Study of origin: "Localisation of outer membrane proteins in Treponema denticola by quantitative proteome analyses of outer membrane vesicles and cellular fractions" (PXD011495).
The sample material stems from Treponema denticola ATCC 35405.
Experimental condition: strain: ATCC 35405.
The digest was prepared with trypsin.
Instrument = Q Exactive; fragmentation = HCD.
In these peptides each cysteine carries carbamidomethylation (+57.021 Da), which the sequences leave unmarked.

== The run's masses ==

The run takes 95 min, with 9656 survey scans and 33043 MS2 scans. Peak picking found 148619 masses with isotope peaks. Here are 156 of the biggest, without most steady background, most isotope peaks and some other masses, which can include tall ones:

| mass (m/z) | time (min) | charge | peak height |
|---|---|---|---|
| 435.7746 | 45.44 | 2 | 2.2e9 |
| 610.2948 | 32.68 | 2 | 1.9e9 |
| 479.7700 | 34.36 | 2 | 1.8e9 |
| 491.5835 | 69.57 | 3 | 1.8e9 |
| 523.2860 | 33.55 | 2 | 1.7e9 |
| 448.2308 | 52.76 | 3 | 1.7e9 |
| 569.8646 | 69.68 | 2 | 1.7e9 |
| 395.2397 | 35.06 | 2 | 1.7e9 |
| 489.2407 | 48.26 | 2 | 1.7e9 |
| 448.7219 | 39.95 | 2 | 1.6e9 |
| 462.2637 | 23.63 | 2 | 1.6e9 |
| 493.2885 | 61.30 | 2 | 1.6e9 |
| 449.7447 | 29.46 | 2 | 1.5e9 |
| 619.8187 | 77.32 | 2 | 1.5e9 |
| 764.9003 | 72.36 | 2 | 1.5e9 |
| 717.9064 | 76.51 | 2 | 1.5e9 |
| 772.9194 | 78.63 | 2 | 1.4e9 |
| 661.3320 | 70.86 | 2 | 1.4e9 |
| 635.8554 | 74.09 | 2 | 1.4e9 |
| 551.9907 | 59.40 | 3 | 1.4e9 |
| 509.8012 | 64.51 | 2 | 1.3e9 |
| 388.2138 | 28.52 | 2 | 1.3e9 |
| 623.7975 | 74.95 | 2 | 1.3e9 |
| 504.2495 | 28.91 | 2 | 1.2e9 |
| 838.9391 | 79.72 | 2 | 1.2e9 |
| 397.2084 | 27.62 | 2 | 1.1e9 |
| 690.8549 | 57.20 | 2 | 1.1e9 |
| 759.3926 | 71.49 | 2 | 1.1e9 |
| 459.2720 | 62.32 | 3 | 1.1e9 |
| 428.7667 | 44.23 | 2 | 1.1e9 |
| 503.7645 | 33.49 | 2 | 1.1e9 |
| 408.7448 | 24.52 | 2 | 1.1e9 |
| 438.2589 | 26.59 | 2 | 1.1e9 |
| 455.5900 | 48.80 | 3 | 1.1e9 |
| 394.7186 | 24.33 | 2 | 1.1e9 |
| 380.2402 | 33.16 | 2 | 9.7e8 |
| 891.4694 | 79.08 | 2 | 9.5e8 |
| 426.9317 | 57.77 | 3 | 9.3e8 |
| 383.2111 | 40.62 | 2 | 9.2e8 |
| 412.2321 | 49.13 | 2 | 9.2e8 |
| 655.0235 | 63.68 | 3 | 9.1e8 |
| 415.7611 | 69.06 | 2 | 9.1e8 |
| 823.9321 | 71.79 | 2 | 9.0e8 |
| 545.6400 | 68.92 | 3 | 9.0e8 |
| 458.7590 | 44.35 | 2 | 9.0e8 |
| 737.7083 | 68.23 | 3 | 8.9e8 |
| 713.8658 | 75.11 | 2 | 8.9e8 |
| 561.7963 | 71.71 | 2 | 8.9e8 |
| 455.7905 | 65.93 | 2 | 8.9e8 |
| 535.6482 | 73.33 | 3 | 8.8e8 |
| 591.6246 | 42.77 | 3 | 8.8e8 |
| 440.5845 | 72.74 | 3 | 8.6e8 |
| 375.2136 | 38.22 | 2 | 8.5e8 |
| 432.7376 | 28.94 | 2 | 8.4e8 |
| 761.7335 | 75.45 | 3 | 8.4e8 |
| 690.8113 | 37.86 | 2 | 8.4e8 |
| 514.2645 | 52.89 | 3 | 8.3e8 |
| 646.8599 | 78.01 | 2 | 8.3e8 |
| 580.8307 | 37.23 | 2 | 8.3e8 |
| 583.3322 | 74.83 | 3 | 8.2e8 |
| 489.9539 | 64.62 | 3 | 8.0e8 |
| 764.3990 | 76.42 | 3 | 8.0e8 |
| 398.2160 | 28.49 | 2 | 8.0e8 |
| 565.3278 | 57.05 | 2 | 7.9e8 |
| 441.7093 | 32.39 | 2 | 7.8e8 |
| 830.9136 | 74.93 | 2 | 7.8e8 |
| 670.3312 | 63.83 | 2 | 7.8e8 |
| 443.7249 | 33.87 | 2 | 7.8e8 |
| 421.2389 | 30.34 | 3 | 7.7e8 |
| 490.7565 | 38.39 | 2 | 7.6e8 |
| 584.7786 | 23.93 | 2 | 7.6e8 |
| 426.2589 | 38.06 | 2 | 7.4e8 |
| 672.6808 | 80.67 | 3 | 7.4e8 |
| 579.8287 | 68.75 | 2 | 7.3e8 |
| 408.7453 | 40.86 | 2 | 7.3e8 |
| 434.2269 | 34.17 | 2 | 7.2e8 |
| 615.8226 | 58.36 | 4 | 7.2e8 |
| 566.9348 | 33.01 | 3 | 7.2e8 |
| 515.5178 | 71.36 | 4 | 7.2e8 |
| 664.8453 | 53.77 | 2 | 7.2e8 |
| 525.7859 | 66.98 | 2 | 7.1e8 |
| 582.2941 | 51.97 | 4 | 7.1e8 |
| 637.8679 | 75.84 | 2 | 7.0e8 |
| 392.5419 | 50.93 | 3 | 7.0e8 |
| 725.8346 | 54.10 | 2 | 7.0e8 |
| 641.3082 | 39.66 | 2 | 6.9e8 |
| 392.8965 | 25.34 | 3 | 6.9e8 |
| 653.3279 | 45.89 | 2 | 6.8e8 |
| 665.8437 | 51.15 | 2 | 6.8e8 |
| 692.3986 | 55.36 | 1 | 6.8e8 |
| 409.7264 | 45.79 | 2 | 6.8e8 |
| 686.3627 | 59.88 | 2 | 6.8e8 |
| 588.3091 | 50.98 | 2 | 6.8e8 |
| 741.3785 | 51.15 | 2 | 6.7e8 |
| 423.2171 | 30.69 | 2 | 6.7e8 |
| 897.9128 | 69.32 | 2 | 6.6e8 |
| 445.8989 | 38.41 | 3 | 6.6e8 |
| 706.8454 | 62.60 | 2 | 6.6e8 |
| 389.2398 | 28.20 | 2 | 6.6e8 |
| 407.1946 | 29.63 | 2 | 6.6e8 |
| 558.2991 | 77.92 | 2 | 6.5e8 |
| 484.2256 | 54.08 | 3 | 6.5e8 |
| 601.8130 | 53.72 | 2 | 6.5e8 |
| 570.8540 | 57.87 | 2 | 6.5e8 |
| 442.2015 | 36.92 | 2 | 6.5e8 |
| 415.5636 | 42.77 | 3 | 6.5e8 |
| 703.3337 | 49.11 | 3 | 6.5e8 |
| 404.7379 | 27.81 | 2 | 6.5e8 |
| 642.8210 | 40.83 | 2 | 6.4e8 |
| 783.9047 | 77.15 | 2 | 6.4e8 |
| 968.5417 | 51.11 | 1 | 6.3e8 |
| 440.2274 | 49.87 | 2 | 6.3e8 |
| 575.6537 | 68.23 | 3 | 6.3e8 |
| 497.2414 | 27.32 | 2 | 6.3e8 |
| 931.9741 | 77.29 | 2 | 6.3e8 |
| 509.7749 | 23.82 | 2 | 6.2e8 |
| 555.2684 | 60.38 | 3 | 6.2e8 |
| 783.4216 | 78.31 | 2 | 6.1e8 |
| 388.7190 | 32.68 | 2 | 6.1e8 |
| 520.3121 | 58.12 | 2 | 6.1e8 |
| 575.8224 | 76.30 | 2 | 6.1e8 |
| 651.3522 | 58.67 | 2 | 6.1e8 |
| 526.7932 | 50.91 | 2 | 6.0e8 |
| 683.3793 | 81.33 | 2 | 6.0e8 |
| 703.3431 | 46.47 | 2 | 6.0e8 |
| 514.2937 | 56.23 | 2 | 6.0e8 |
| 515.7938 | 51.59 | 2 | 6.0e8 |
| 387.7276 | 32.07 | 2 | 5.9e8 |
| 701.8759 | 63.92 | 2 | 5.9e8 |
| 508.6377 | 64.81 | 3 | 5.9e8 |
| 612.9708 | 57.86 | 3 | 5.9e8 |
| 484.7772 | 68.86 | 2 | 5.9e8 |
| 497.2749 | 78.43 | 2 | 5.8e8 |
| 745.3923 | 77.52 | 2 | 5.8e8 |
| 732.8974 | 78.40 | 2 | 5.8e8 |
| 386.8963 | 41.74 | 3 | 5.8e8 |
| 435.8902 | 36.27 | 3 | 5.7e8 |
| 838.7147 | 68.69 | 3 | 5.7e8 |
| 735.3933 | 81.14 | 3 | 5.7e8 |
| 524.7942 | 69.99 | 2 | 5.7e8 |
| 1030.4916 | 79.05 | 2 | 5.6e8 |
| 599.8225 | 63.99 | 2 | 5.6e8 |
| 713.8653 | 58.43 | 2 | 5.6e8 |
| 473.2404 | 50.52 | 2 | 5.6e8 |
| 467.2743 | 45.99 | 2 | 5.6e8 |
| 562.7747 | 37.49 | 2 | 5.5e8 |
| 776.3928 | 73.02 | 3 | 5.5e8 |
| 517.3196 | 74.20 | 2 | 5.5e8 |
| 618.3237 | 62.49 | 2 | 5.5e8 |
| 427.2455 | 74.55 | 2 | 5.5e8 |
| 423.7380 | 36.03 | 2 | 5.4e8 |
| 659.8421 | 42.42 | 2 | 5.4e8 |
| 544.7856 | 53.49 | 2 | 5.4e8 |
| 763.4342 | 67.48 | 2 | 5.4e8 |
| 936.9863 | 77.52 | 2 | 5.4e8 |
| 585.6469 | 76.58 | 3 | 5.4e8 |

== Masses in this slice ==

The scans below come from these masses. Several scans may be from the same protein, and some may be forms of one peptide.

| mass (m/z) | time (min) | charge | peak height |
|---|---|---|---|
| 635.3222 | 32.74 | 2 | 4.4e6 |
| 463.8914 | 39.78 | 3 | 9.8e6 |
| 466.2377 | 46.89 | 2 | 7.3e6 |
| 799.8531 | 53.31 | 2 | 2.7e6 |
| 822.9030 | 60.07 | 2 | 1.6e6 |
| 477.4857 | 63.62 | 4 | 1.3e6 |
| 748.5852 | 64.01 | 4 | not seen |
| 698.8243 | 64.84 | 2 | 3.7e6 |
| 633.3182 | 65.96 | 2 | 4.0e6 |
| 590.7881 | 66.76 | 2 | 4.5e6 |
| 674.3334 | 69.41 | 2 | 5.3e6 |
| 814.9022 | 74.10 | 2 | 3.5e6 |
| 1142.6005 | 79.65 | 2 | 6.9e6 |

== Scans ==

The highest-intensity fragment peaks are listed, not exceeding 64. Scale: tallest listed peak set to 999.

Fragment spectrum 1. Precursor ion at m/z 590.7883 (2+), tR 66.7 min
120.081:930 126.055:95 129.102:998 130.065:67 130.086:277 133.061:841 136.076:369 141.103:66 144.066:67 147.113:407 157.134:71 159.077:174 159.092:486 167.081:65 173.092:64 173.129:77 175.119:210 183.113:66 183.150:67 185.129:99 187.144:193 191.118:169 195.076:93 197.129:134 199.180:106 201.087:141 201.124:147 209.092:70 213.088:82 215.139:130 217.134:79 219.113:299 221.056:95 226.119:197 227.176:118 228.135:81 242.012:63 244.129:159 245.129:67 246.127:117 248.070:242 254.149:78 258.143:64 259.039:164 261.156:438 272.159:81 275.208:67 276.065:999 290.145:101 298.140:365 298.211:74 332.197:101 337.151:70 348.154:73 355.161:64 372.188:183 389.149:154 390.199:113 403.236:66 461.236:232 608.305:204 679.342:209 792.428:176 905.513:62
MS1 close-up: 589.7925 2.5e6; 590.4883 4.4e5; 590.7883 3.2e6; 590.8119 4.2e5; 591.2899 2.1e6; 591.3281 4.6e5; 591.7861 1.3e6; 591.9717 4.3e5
Candidate sequences:
- DCILAFAENK - 99%
Protein: Glutamine-dependent NAD(+) synthetase (TDE_1400, Q73MV7)
Labelled peaks:
* 147.113 = y1 +K
* 261.156 = y2 +N
* 390.199 = y3 +E
* 461.236 = y4 +A
* 608.305 = y5 +F
* 679.342 = y6 +A
* 792.428 = y7 +L
* 905.513 = y8 +I
* 276.065 = b2 +DC
* 389.149 = b3 +I
* 129.102 = y1-H2O
* 130.086 = y1-NH3
* 244.129 = y2-NH3
* 372.188 = y3-H2O
* 248.070 = a2
* 298.211 = int ILA
* 332.197 = int LAF
* 348.154 = int FAE
* 403.236 = int LAFA
* 120.081 = imm(F)

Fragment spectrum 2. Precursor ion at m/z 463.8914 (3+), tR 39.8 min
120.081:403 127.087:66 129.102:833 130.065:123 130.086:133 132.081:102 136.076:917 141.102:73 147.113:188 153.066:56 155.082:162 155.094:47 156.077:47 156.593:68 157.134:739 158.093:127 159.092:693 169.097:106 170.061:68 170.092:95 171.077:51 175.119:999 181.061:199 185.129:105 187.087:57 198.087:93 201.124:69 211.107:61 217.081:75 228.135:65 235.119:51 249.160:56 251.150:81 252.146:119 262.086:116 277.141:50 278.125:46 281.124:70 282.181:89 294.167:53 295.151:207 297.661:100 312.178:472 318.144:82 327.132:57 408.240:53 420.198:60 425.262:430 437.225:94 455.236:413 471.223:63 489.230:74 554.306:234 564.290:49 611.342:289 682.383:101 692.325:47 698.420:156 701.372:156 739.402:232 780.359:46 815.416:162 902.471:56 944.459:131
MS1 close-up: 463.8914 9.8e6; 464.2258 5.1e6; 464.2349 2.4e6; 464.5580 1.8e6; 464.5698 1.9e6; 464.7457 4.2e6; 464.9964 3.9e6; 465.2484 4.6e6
Candidate sequences: no reliable match
Part of the spectrum fits: KTDGSYGAWLHR, 3+, precursor 464.24. Ions: y1 175.119, y2 312.178, y3 425.262, b5 489.230, y4 611.342, y5 682.383, y6 739.402

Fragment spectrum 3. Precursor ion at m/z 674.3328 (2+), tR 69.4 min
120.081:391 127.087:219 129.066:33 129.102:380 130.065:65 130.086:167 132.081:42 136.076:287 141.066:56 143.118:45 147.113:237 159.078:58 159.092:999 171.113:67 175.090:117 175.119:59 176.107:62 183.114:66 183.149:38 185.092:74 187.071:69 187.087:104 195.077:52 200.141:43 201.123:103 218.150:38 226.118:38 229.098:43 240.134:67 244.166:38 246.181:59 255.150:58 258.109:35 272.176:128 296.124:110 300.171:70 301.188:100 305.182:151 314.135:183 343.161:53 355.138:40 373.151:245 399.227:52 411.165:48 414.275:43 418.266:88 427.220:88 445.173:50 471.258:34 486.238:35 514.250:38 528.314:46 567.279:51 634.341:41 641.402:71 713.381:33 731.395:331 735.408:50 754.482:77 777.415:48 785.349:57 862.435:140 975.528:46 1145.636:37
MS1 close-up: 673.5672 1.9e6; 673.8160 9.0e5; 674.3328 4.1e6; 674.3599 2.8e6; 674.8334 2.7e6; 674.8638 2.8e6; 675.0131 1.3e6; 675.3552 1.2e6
Candidate sequences:
- GEWLMPSEISAK - 99%
Protein: Glutamine-dependent NAD(+) synthetase (TDE_1400, Q73MV7)
Labelled peaks:
* 147.113 = y1 +K
* 218.150 = y2 +A
* 305.182 = y3 +S
* 418.266 = y4 +I
* 634.341 = y6 +SE
* 731.395 = y7 +P
* 862.435 = y8 +M
* 975.528 = y9 +L
* 187.071 = b2 +GE
* 373.151 = b3 +W
* 486.238 = b4 +L
* 129.102 = y1-H2O
* 130.086 = y1-NH3
* 200.141 = y2-H2O
* 201.123 = y2-NH3
* 713.381 = y7-H2O
* 355.138 = b3-H2O
* 159.078 = a2
* 185.092 = int PS
* 272.176 = int WL-CO
* 296.124 = int PSE-H2O
* 300.171 = int WL
* 314.135 = int PSE
* 427.220 = int PSEI
* 445.173 = int MPSE
* 514.250 = int PSEIS
* 159.092 = imm(W)

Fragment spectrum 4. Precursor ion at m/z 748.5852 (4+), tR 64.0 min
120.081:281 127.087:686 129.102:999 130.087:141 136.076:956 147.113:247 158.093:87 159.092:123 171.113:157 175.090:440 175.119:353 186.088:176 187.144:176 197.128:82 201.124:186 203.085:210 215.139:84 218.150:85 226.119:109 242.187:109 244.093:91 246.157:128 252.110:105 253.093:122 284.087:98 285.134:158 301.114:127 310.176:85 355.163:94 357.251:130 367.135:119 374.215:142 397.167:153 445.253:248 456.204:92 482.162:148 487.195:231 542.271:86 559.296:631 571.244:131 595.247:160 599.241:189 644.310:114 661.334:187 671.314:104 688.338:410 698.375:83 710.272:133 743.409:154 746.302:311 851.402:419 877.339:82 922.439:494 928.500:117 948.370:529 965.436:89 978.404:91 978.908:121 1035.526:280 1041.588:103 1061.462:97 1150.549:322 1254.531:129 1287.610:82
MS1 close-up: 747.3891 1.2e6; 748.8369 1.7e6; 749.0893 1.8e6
Candidate sequences:
- AMMQHFSDIGQDIDNHDIAYENAQAR with an M+1 precursor - 99%
Protein: Glutamine-dependent NAD(+) synthetase (TDE_1400, Q73MV7)
Labelled peaks:
* 175.119 = y1 +R
* 246.157 = y2 +A
* 374.215 = y3 +Q
* 445.253 = y4 +A
* 559.296 = y5 +N
* 688.338 = y6 +E
* 851.402 = y7 +Y
* 922.439 = y8 +A
* 1035.526 = y9 +I
* 1150.549 = y10 +D
* 1287.610 = y11 +H
* 644.310 = y11(2+)
* 965.436 = y17(2+)
* 203.085 = b2 +AM
* 599.241 = b5 +MQH
* 948.370 = b8 +FSD
* 1061.462 = b9 +I
* 978.404 = b17(2+)
* 158.093 = y1-NH3
* 542.271 = y5-NH3
* 671.314 = y6-NH3
* 175.090 = a2
* 171.113 = int IG
* 186.088 = int GQ
* 244.093 = int QD
* 252.110 = int NH
* 253.093 = int HD
* 285.134 = int HF
* 301.114 = int GQD
* 367.135 = int DNH
* 397.167 = int MQH
* 482.162 = int DNHD
* 487.195 = int HFSD
* 120.081 = imm(F)
* 136.076 = imm(Y)
* 978.908 = b17(2+) isotope

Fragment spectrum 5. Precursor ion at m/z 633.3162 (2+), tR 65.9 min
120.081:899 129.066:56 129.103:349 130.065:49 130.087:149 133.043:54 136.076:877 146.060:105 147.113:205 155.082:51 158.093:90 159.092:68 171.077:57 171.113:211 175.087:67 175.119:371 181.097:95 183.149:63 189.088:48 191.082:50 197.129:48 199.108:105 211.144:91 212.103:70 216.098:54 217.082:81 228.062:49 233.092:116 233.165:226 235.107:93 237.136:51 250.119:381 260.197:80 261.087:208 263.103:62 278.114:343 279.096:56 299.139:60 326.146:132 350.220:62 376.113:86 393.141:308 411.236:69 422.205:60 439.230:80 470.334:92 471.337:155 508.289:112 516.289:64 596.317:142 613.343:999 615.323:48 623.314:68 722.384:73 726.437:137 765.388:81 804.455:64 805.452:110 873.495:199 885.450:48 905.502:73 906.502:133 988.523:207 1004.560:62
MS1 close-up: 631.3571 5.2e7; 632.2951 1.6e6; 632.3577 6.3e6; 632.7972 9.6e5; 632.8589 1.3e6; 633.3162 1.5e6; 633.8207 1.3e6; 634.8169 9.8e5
Candidate sequences:
- NYDFLPGGNIR - 99%
Protein: Methyltransferase domain-containing protein (TDE_1608, Q73MA1)
Labelled peaks:
* 175.119 = y1 +R
* 516.289 = y5
* 613.343 = y6 +P
* 873.495 = y8 +FL
* 988.523 = y9 +D
* 278.114 = b2 +NY
* 393.141 = b3 +D
* 158.093 = y1-NH3
* 596.317 = y6-NH3
* 261.087 = b2-NH3
* 376.113 = b3-NH3
* 250.119 = a2
* 155.082 = int PG
* 183.149 = int LP-CO
* 211.144 = int LP
* 212.103 = int PGG
* 235.107 = int DF-CO
* 263.103 = int DF
* 279.096 = int YD
* 326.146 = int PGGN
* 439.230 = int PGGNI
* 120.081 = imm(F)
* 136.076 = imm(Y)

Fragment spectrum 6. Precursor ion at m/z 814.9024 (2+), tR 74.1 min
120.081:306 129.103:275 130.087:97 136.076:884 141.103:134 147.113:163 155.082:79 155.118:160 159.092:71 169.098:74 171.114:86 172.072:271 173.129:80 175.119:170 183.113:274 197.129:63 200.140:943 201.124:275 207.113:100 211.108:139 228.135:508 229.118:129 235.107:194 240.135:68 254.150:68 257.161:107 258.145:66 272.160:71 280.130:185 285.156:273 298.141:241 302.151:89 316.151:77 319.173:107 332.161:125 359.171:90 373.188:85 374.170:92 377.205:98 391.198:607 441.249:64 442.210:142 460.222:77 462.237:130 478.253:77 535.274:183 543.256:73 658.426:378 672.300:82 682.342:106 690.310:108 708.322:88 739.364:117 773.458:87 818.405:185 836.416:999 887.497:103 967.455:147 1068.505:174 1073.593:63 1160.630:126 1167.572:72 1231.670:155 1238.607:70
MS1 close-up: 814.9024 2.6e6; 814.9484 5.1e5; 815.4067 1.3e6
Candidate sequences:
- NLYAVTMPGFGTTEK - 99%
Protein: Glutamine-dependent NAD(+) synthetase (TDE_1400, Q73MV7)
Labelled peaks:
* 147.113 = y1 +K
* 377.205 = y3 +TE
* 478.253 = y4 +T
* 535.274 = y5 +G
* 682.342 = y6 +F
* 739.364 = y7 +G
* 836.416 = y8 +P
* 967.455 = y9 +M
* 1068.505 = y10 +T
* 1167.572 = y11 +V
* 1238.607 = y12 +A
* 228.135 = b2 +NL
* 391.198 = b3 +Y
* 462.237 = b4 +A
* 129.103 = y1-H2O
* 130.087 = y1-NH3
* 258.145 = y2-H2O
* 818.405 = y8-H2O
* 211.108 = b2-NH3
* 373.188 = b3-H2O
* 374.170 = b3-NH3
* 200.140 = a2
* 155.082 = int PG
* 171.114 = int AV
* 173.129 = int VT-CO
* 183.113 = int VT-H2O
* 201.124 = int VT
* 207.113 = int YA-CO
* 235.107 = int YA
* 254.150 = int AVT-H2O
* 272.160 = int AVT
* 302.151 = int PGF
* 359.171 = int PGFG
* 460.222 = int PGFGT
* 120.081 = imm(F)
* 136.076 = imm(Y)

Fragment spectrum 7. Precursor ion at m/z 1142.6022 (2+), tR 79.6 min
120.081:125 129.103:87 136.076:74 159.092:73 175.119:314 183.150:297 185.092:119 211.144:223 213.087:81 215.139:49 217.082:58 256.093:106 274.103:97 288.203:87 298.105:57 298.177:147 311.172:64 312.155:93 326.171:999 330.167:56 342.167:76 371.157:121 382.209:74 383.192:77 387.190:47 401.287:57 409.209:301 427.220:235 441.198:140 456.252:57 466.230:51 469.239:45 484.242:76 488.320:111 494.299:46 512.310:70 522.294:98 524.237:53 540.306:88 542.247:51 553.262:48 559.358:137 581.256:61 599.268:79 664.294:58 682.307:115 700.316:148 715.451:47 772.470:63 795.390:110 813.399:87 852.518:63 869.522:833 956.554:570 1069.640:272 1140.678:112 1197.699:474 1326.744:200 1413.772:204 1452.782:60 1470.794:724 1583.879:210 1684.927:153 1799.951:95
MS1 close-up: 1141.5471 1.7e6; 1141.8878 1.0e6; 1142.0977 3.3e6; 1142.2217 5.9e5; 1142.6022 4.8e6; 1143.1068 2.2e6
Candidate sequences: none found

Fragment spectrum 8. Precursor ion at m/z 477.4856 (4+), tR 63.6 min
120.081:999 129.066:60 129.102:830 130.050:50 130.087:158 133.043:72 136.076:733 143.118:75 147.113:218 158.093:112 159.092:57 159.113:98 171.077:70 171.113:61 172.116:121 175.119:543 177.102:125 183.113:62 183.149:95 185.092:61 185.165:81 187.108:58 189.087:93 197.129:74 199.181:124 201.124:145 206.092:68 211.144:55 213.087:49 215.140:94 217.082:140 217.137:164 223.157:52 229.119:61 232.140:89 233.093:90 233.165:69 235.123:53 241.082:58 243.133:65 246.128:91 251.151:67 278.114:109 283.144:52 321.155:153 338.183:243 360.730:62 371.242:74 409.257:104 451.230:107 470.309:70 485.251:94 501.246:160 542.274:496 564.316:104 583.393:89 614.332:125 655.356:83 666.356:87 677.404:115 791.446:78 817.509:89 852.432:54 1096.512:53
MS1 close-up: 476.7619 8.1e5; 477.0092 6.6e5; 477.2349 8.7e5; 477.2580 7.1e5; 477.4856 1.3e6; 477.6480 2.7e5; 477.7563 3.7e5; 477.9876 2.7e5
Candidate sequences:
- KKDSNFCIEELGFYR with an M+1 precursor - 90%
Protein: Glutamine-dependent NAD(+) synthetase (TDE_1400, Q73MV7)
Labelled peaks:
* 175.119 = y1 +R
* 338.183 = y2 +Y
* 485.251 = y3 +F
* 542.274 = y4 +G
* 655.356 = y5 +L
* 129.102 = b2(2+) +KK
* 158.093 = y1-NH3
* 321.155 = y2-NH3
* 143.118 = int LG-CO
* 171.113 = int LG
* 215.140 = int IE-CO
* 243.133 = int IE
* 120.081 = imm(F)
* 133.043 = imm(C(cam))
* 136.076 = imm(Y)

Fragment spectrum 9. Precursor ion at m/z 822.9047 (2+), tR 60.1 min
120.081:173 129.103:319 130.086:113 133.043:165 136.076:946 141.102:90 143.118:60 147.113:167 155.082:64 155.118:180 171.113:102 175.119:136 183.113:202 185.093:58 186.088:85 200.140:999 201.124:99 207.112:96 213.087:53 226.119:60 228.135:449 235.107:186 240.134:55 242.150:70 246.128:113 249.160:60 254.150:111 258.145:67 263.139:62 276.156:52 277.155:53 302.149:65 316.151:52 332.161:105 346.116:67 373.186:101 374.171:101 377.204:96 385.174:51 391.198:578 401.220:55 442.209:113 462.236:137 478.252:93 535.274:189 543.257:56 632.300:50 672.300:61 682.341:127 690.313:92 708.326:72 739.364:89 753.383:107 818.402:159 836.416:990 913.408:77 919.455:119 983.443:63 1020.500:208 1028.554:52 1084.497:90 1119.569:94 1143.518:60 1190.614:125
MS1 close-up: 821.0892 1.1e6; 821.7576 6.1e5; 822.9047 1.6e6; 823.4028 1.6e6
Compared with scan 6, the neutral mass is about 16.00 Da heavier. The peaks in common include that scan's b4, y1, y3, y4, y5, y6, y7 and y8. Shifted by that mass: that scan's y9 to 983.443, y10 to 1084.497.
Candidate sequences:
- NLYAVTM(+15.99)PGFGTTEK - 99%
Protein: Glutamine-dependent NAD(+) synthetase (TDE_1400, Q73MV7)
Labelled peaks:
* 147.113 = y1 +K
* 276.156 = y2 +E
* 377.204 = y3 +T
* 478.252 = y4 +T
* 535.274 = y5 +G
* 682.341 = y6 +F
* 739.364 = y7 +G
* 836.416 = y8 +P
* 983.443 = y9 +M(+15.99)
* 1084.497 = y10 +T
* 228.135 = b2 +NL
* 391.198 = b3 +Y
* 462.236 = b4 +A
* 129.103 = y1-H2O
* 130.086 = y1-NH3
* 258.145 = y2-H2O
* 818.402 = y8-H2O
* 919.455 = y9-CH4SO
* 1020.500 = y10-CH4SO
* 1119.569 = y11-CH4SO
* 1190.614 = y12-CH4SO
* 373.186 = b3-H2O
* 374.171 = b3-NH3
* 200.140 = a2
* 143.118 = int AV-CO
* 155.082 = int PG
* 171.113 = int AV
* 183.113 = int VT-H2O
* 201.124 = int VT
* 207.112 = int YA-CO
* 235.107 = int YA
* 249.160 = int LY-CO
* 277.155 = int LY
* 302.149 = int PGF
* 120.081 = imm(F)
* 136.076 = imm(Y)

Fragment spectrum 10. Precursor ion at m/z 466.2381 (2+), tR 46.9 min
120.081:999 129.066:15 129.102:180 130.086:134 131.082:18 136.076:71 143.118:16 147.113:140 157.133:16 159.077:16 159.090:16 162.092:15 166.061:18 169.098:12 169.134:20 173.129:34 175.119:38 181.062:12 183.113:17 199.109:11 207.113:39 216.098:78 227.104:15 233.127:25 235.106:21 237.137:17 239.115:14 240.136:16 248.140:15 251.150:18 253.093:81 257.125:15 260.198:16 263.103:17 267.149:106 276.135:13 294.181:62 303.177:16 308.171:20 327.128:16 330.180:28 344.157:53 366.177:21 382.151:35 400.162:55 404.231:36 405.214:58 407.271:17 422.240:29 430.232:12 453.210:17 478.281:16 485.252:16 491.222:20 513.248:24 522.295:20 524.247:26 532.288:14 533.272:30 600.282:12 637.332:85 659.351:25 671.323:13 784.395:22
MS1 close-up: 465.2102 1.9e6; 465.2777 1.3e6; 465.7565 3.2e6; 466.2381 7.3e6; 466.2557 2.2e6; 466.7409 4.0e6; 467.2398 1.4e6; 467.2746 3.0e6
Candidate sequences:
- FFSQQFK - 85%
Protein: Glutamine-dependent NAD(+) synthetase (TDE_1400, Q73MV7)
Labelled peaks:
* 147.113 = y1 +K
* 294.181 = y2 +F
* 422.240 = y3 +Q
* 637.332 = y5 +SQ
* 784.395 = y6 +F
* 129.102 = y1-H2O
* 130.086 = y1-NH3
* 404.231 = y3-H2O
* 405.214 = y3-NH3
* 532.288 = y4-H2O
* 533.272 = y4-NH3
* 267.149 = a2
* 207.113 = int FS-CO
* 216.098 = int SQ
* 235.106 = int FS
* 248.140 = int QF-CO
* 257.125 = int QQ
* 276.135 = int QF
* 344.157 = int SQQ
* 491.222 = int FSQQ
* 120.081 = imm(F)

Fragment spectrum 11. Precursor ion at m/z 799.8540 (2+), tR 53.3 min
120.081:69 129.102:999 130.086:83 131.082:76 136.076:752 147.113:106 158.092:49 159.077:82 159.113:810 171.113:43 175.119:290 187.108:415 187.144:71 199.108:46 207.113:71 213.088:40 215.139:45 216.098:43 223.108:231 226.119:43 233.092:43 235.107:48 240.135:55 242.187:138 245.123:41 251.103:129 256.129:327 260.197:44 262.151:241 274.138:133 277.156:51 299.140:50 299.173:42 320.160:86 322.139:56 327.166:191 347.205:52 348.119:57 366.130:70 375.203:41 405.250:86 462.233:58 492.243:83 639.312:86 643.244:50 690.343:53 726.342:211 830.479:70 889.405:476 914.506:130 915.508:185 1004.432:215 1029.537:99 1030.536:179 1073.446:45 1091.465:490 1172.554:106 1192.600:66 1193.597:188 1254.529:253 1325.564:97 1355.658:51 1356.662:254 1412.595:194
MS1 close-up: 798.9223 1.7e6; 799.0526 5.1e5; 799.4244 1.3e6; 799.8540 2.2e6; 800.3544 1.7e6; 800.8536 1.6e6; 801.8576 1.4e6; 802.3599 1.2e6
Candidate sequences:
- SVSAYSDYSFTESR - 99%
Protein: Methyltransferase domain-containing protein (TDE_1608, Q73MA1)
Labelled peaks:
* 175.119 = y1 +R
* 262.151 = y2 +S
* 492.243 = y4 +TE
* 639.312 = y5 +F
* 726.342 = y6 +S
* 889.405 = y7 +Y
* 1004.432 = y8 +D
* 1091.465 = y9 +S
* 1254.529 = y10 +Y
* 1325.564 = y11 +A
* 1412.595 = y12 +S
* 187.108 = b2 +SV
* 274.138 = b3 +S
* 158.092 = y1-NH3
* 245.123 = y2-NH3
* 1073.446 = y9-H2O
* 256.129 = b3-H2O
* 327.166 = b4-H2O
* 159.113 = a2
* 131.082 = int SA-CO
* 159.077 = int SA
* 207.113 = int AY-CO
* 223.108 = int YS-CO
* 233.092 = int YS-H2O
* 235.107 = int AY
* 251.103 = int YS
* 322.139 = int SAY
* 348.119 = int YSD-H2O
* 366.130 = int YSD
* 120.081 = imm(F)
* 136.076 = imm(Y)
Likely also present: LKYYDNAQLLAER, 2+, precursor 798.92. Ions: b2 242.187, b3 405.250, y8 914.506, y9 1029.537, y10 1192.600, y11 1355.658

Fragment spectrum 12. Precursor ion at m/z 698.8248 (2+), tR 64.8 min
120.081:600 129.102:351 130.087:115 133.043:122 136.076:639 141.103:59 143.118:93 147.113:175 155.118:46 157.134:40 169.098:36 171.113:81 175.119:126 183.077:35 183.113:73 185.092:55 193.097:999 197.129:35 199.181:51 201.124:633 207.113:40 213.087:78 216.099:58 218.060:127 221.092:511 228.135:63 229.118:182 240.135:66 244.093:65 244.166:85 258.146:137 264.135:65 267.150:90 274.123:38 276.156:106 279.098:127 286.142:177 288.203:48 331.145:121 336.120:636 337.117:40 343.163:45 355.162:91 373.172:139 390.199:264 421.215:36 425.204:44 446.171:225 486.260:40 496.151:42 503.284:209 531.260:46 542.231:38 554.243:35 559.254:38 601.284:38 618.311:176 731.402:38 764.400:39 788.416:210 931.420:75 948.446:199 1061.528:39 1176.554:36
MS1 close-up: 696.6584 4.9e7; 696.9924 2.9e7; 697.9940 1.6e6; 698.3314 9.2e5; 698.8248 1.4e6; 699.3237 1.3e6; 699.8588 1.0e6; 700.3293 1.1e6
Candidate sequences:
- GYDICGLDLNEK - 99%
Protein: Methyltransferase domain-containing protein (TDE_1608, Q73MA1)
Labelled peaks:
* 147.113 = y1 +K
* 276.156 = y2 +E
* 390.199 = y3 +N
* 503.284 = y4 +L
* 618.311 = y5 +D
* 788.416 = y7 +GL
* 948.446 = y8 +C
* 1061.528 = y9 +I
* 1176.554 = y10 +D
* 221.092 = b2 +GY
* 336.120 = b3 +D
* 129.102 = y1-H2O
* 130.087 = y1-NH3
* 258.146 = y2-H2O
* 373.172 = y3-NH3
* 486.260 = y4-NH3
* 601.284 = y5-NH3
* 931.420 = y8-NH3
* 193.097 = a2
* 143.118 = int GL-CO
* 171.113 = int GL
* 201.124 = int DI-CO
* 216.099 = int NE-CO
* 218.060 = int CG
* 228.135 = int LN
* 229.118 = int DI
* 244.093 = int NE
* 274.123 = int IC
* 279.098 = int YD
* 286.142 = int GLD
* 331.145 = int ICG
* 343.163 = int DLN
* 446.171 = int DICG
* 133.043 = imm(C(cam))
* 136.076 = imm(Y)

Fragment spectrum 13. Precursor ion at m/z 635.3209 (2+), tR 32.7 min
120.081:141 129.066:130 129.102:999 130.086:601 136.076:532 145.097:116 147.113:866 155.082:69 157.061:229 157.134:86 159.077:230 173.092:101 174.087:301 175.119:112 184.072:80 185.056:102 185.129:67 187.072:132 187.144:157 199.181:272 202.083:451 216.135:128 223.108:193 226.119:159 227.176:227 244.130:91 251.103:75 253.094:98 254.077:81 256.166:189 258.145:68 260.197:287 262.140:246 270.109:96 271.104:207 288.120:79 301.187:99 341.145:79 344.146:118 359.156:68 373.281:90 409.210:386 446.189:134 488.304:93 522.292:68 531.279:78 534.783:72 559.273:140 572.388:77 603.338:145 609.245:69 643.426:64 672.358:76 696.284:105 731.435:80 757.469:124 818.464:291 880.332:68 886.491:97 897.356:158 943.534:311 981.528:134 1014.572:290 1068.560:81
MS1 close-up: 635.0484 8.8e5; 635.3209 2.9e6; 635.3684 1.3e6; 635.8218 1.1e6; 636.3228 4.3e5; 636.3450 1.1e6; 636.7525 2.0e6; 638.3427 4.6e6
Candidate sequences:
- NSSYSKDDILK - 99%
Protein: Glutamine-dependent NAD(+) synthetase (TDE_1400, Q73MV7)
Labelled peaks:
* 147.113 = y1 +K
* 260.197 = y2 +L
* 373.281 = y3 +I
* 488.304 = y4 +D
* 603.338 = y5 +D
* 731.435 = y6 +K
* 818.464 = y7 +S
* 981.528 = y8 +Y
* 1068.560 = y9 +S
* 534.783 = y9(2+)
* 202.083 = b2 +NS
* 897.356 = b8
* 129.102 = y1-H2O
* 130.086 = y1-NH3
* 184.072 = b2-H2O
* 185.056 = b2-NH3
* 271.104 = b3-H2O
* 880.332 = b8-NH3
* 174.087 = a2
* 199.181 = int IL-CO
* 216.135 = int SK
* 223.108 = int SY-CO
* 227.176 = int IL
* 244.130 = int KD
* 251.103 = int SY
* 344.146 = int DDI
* 359.156 = int KDD
* 446.189 = int SKDD
* 136.076 = imm(Y)

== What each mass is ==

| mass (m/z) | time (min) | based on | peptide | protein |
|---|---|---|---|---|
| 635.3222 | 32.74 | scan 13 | NSSYSKDDILK | Glutamine-dependent NAD(+) synthetase (Q73MV7) |
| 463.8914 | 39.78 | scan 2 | not assigned | - |
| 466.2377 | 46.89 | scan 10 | FFSQQFK | Glutamine-dependent NAD(+) synthetase (Q73MV7) |
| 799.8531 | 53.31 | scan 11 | SVSAYSDYSFTESR | Methyltransferase domain-containing protein (Q73MA1) |
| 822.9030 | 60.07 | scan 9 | NLYAVTM(+15.99)PGFGTTEK | Glutamine-dependent NAD(+) synthetase (Q73MV7) |
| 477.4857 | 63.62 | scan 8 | KKDSNFCIEELGFYR with an M+1 precursor | Glutamine-dependent NAD(+) synthetase (Q73MV7) |
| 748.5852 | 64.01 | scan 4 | AMMQHFSDIGQDIDNHDIAYENAQAR with an M+1 precursor | Glutamine-dependent NAD(+) synthetase (Q73MV7) |
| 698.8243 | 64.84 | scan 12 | GYDICGLDLNEK | Methyltransferase domain-containing protein (Q73MA1) |
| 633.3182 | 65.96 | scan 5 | NYDFLPGGNIR | Methyltransferase domain-containing protein (Q73MA1) |
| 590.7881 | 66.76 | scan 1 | DCILAFAENK | Glutamine-dependent NAD(+) synthetase (Q73MV7) |
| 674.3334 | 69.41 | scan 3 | GEWLMPSEISAK | Glutamine-dependent NAD(+) synthetase (Q73MV7) |
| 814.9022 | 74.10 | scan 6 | NLYAVTMPGFGTTEK | Glutamine-dependent NAD(+) synthetase (Q73MV7) |
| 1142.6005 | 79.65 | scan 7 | not assigned | - |

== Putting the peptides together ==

- Scans 1, 3, 4, 6, 8, 9, 10 and 13: 7 peptides of Glutamine-dependent NAD(+) synthetase (TDE_1400, Q73MV7). These scans cover residues 4-18, 379-393, 417-442, 496-505, 582-592, 601-607 and 626-637 of its 650 residues.
- Scans 5, 11 and 12: 3 peptides of Methyltransferase domain-containing protein (TDE_1608, Q73MA1). These scans cover residues 53-64, 165-175 and 214-227 of its 239 residues.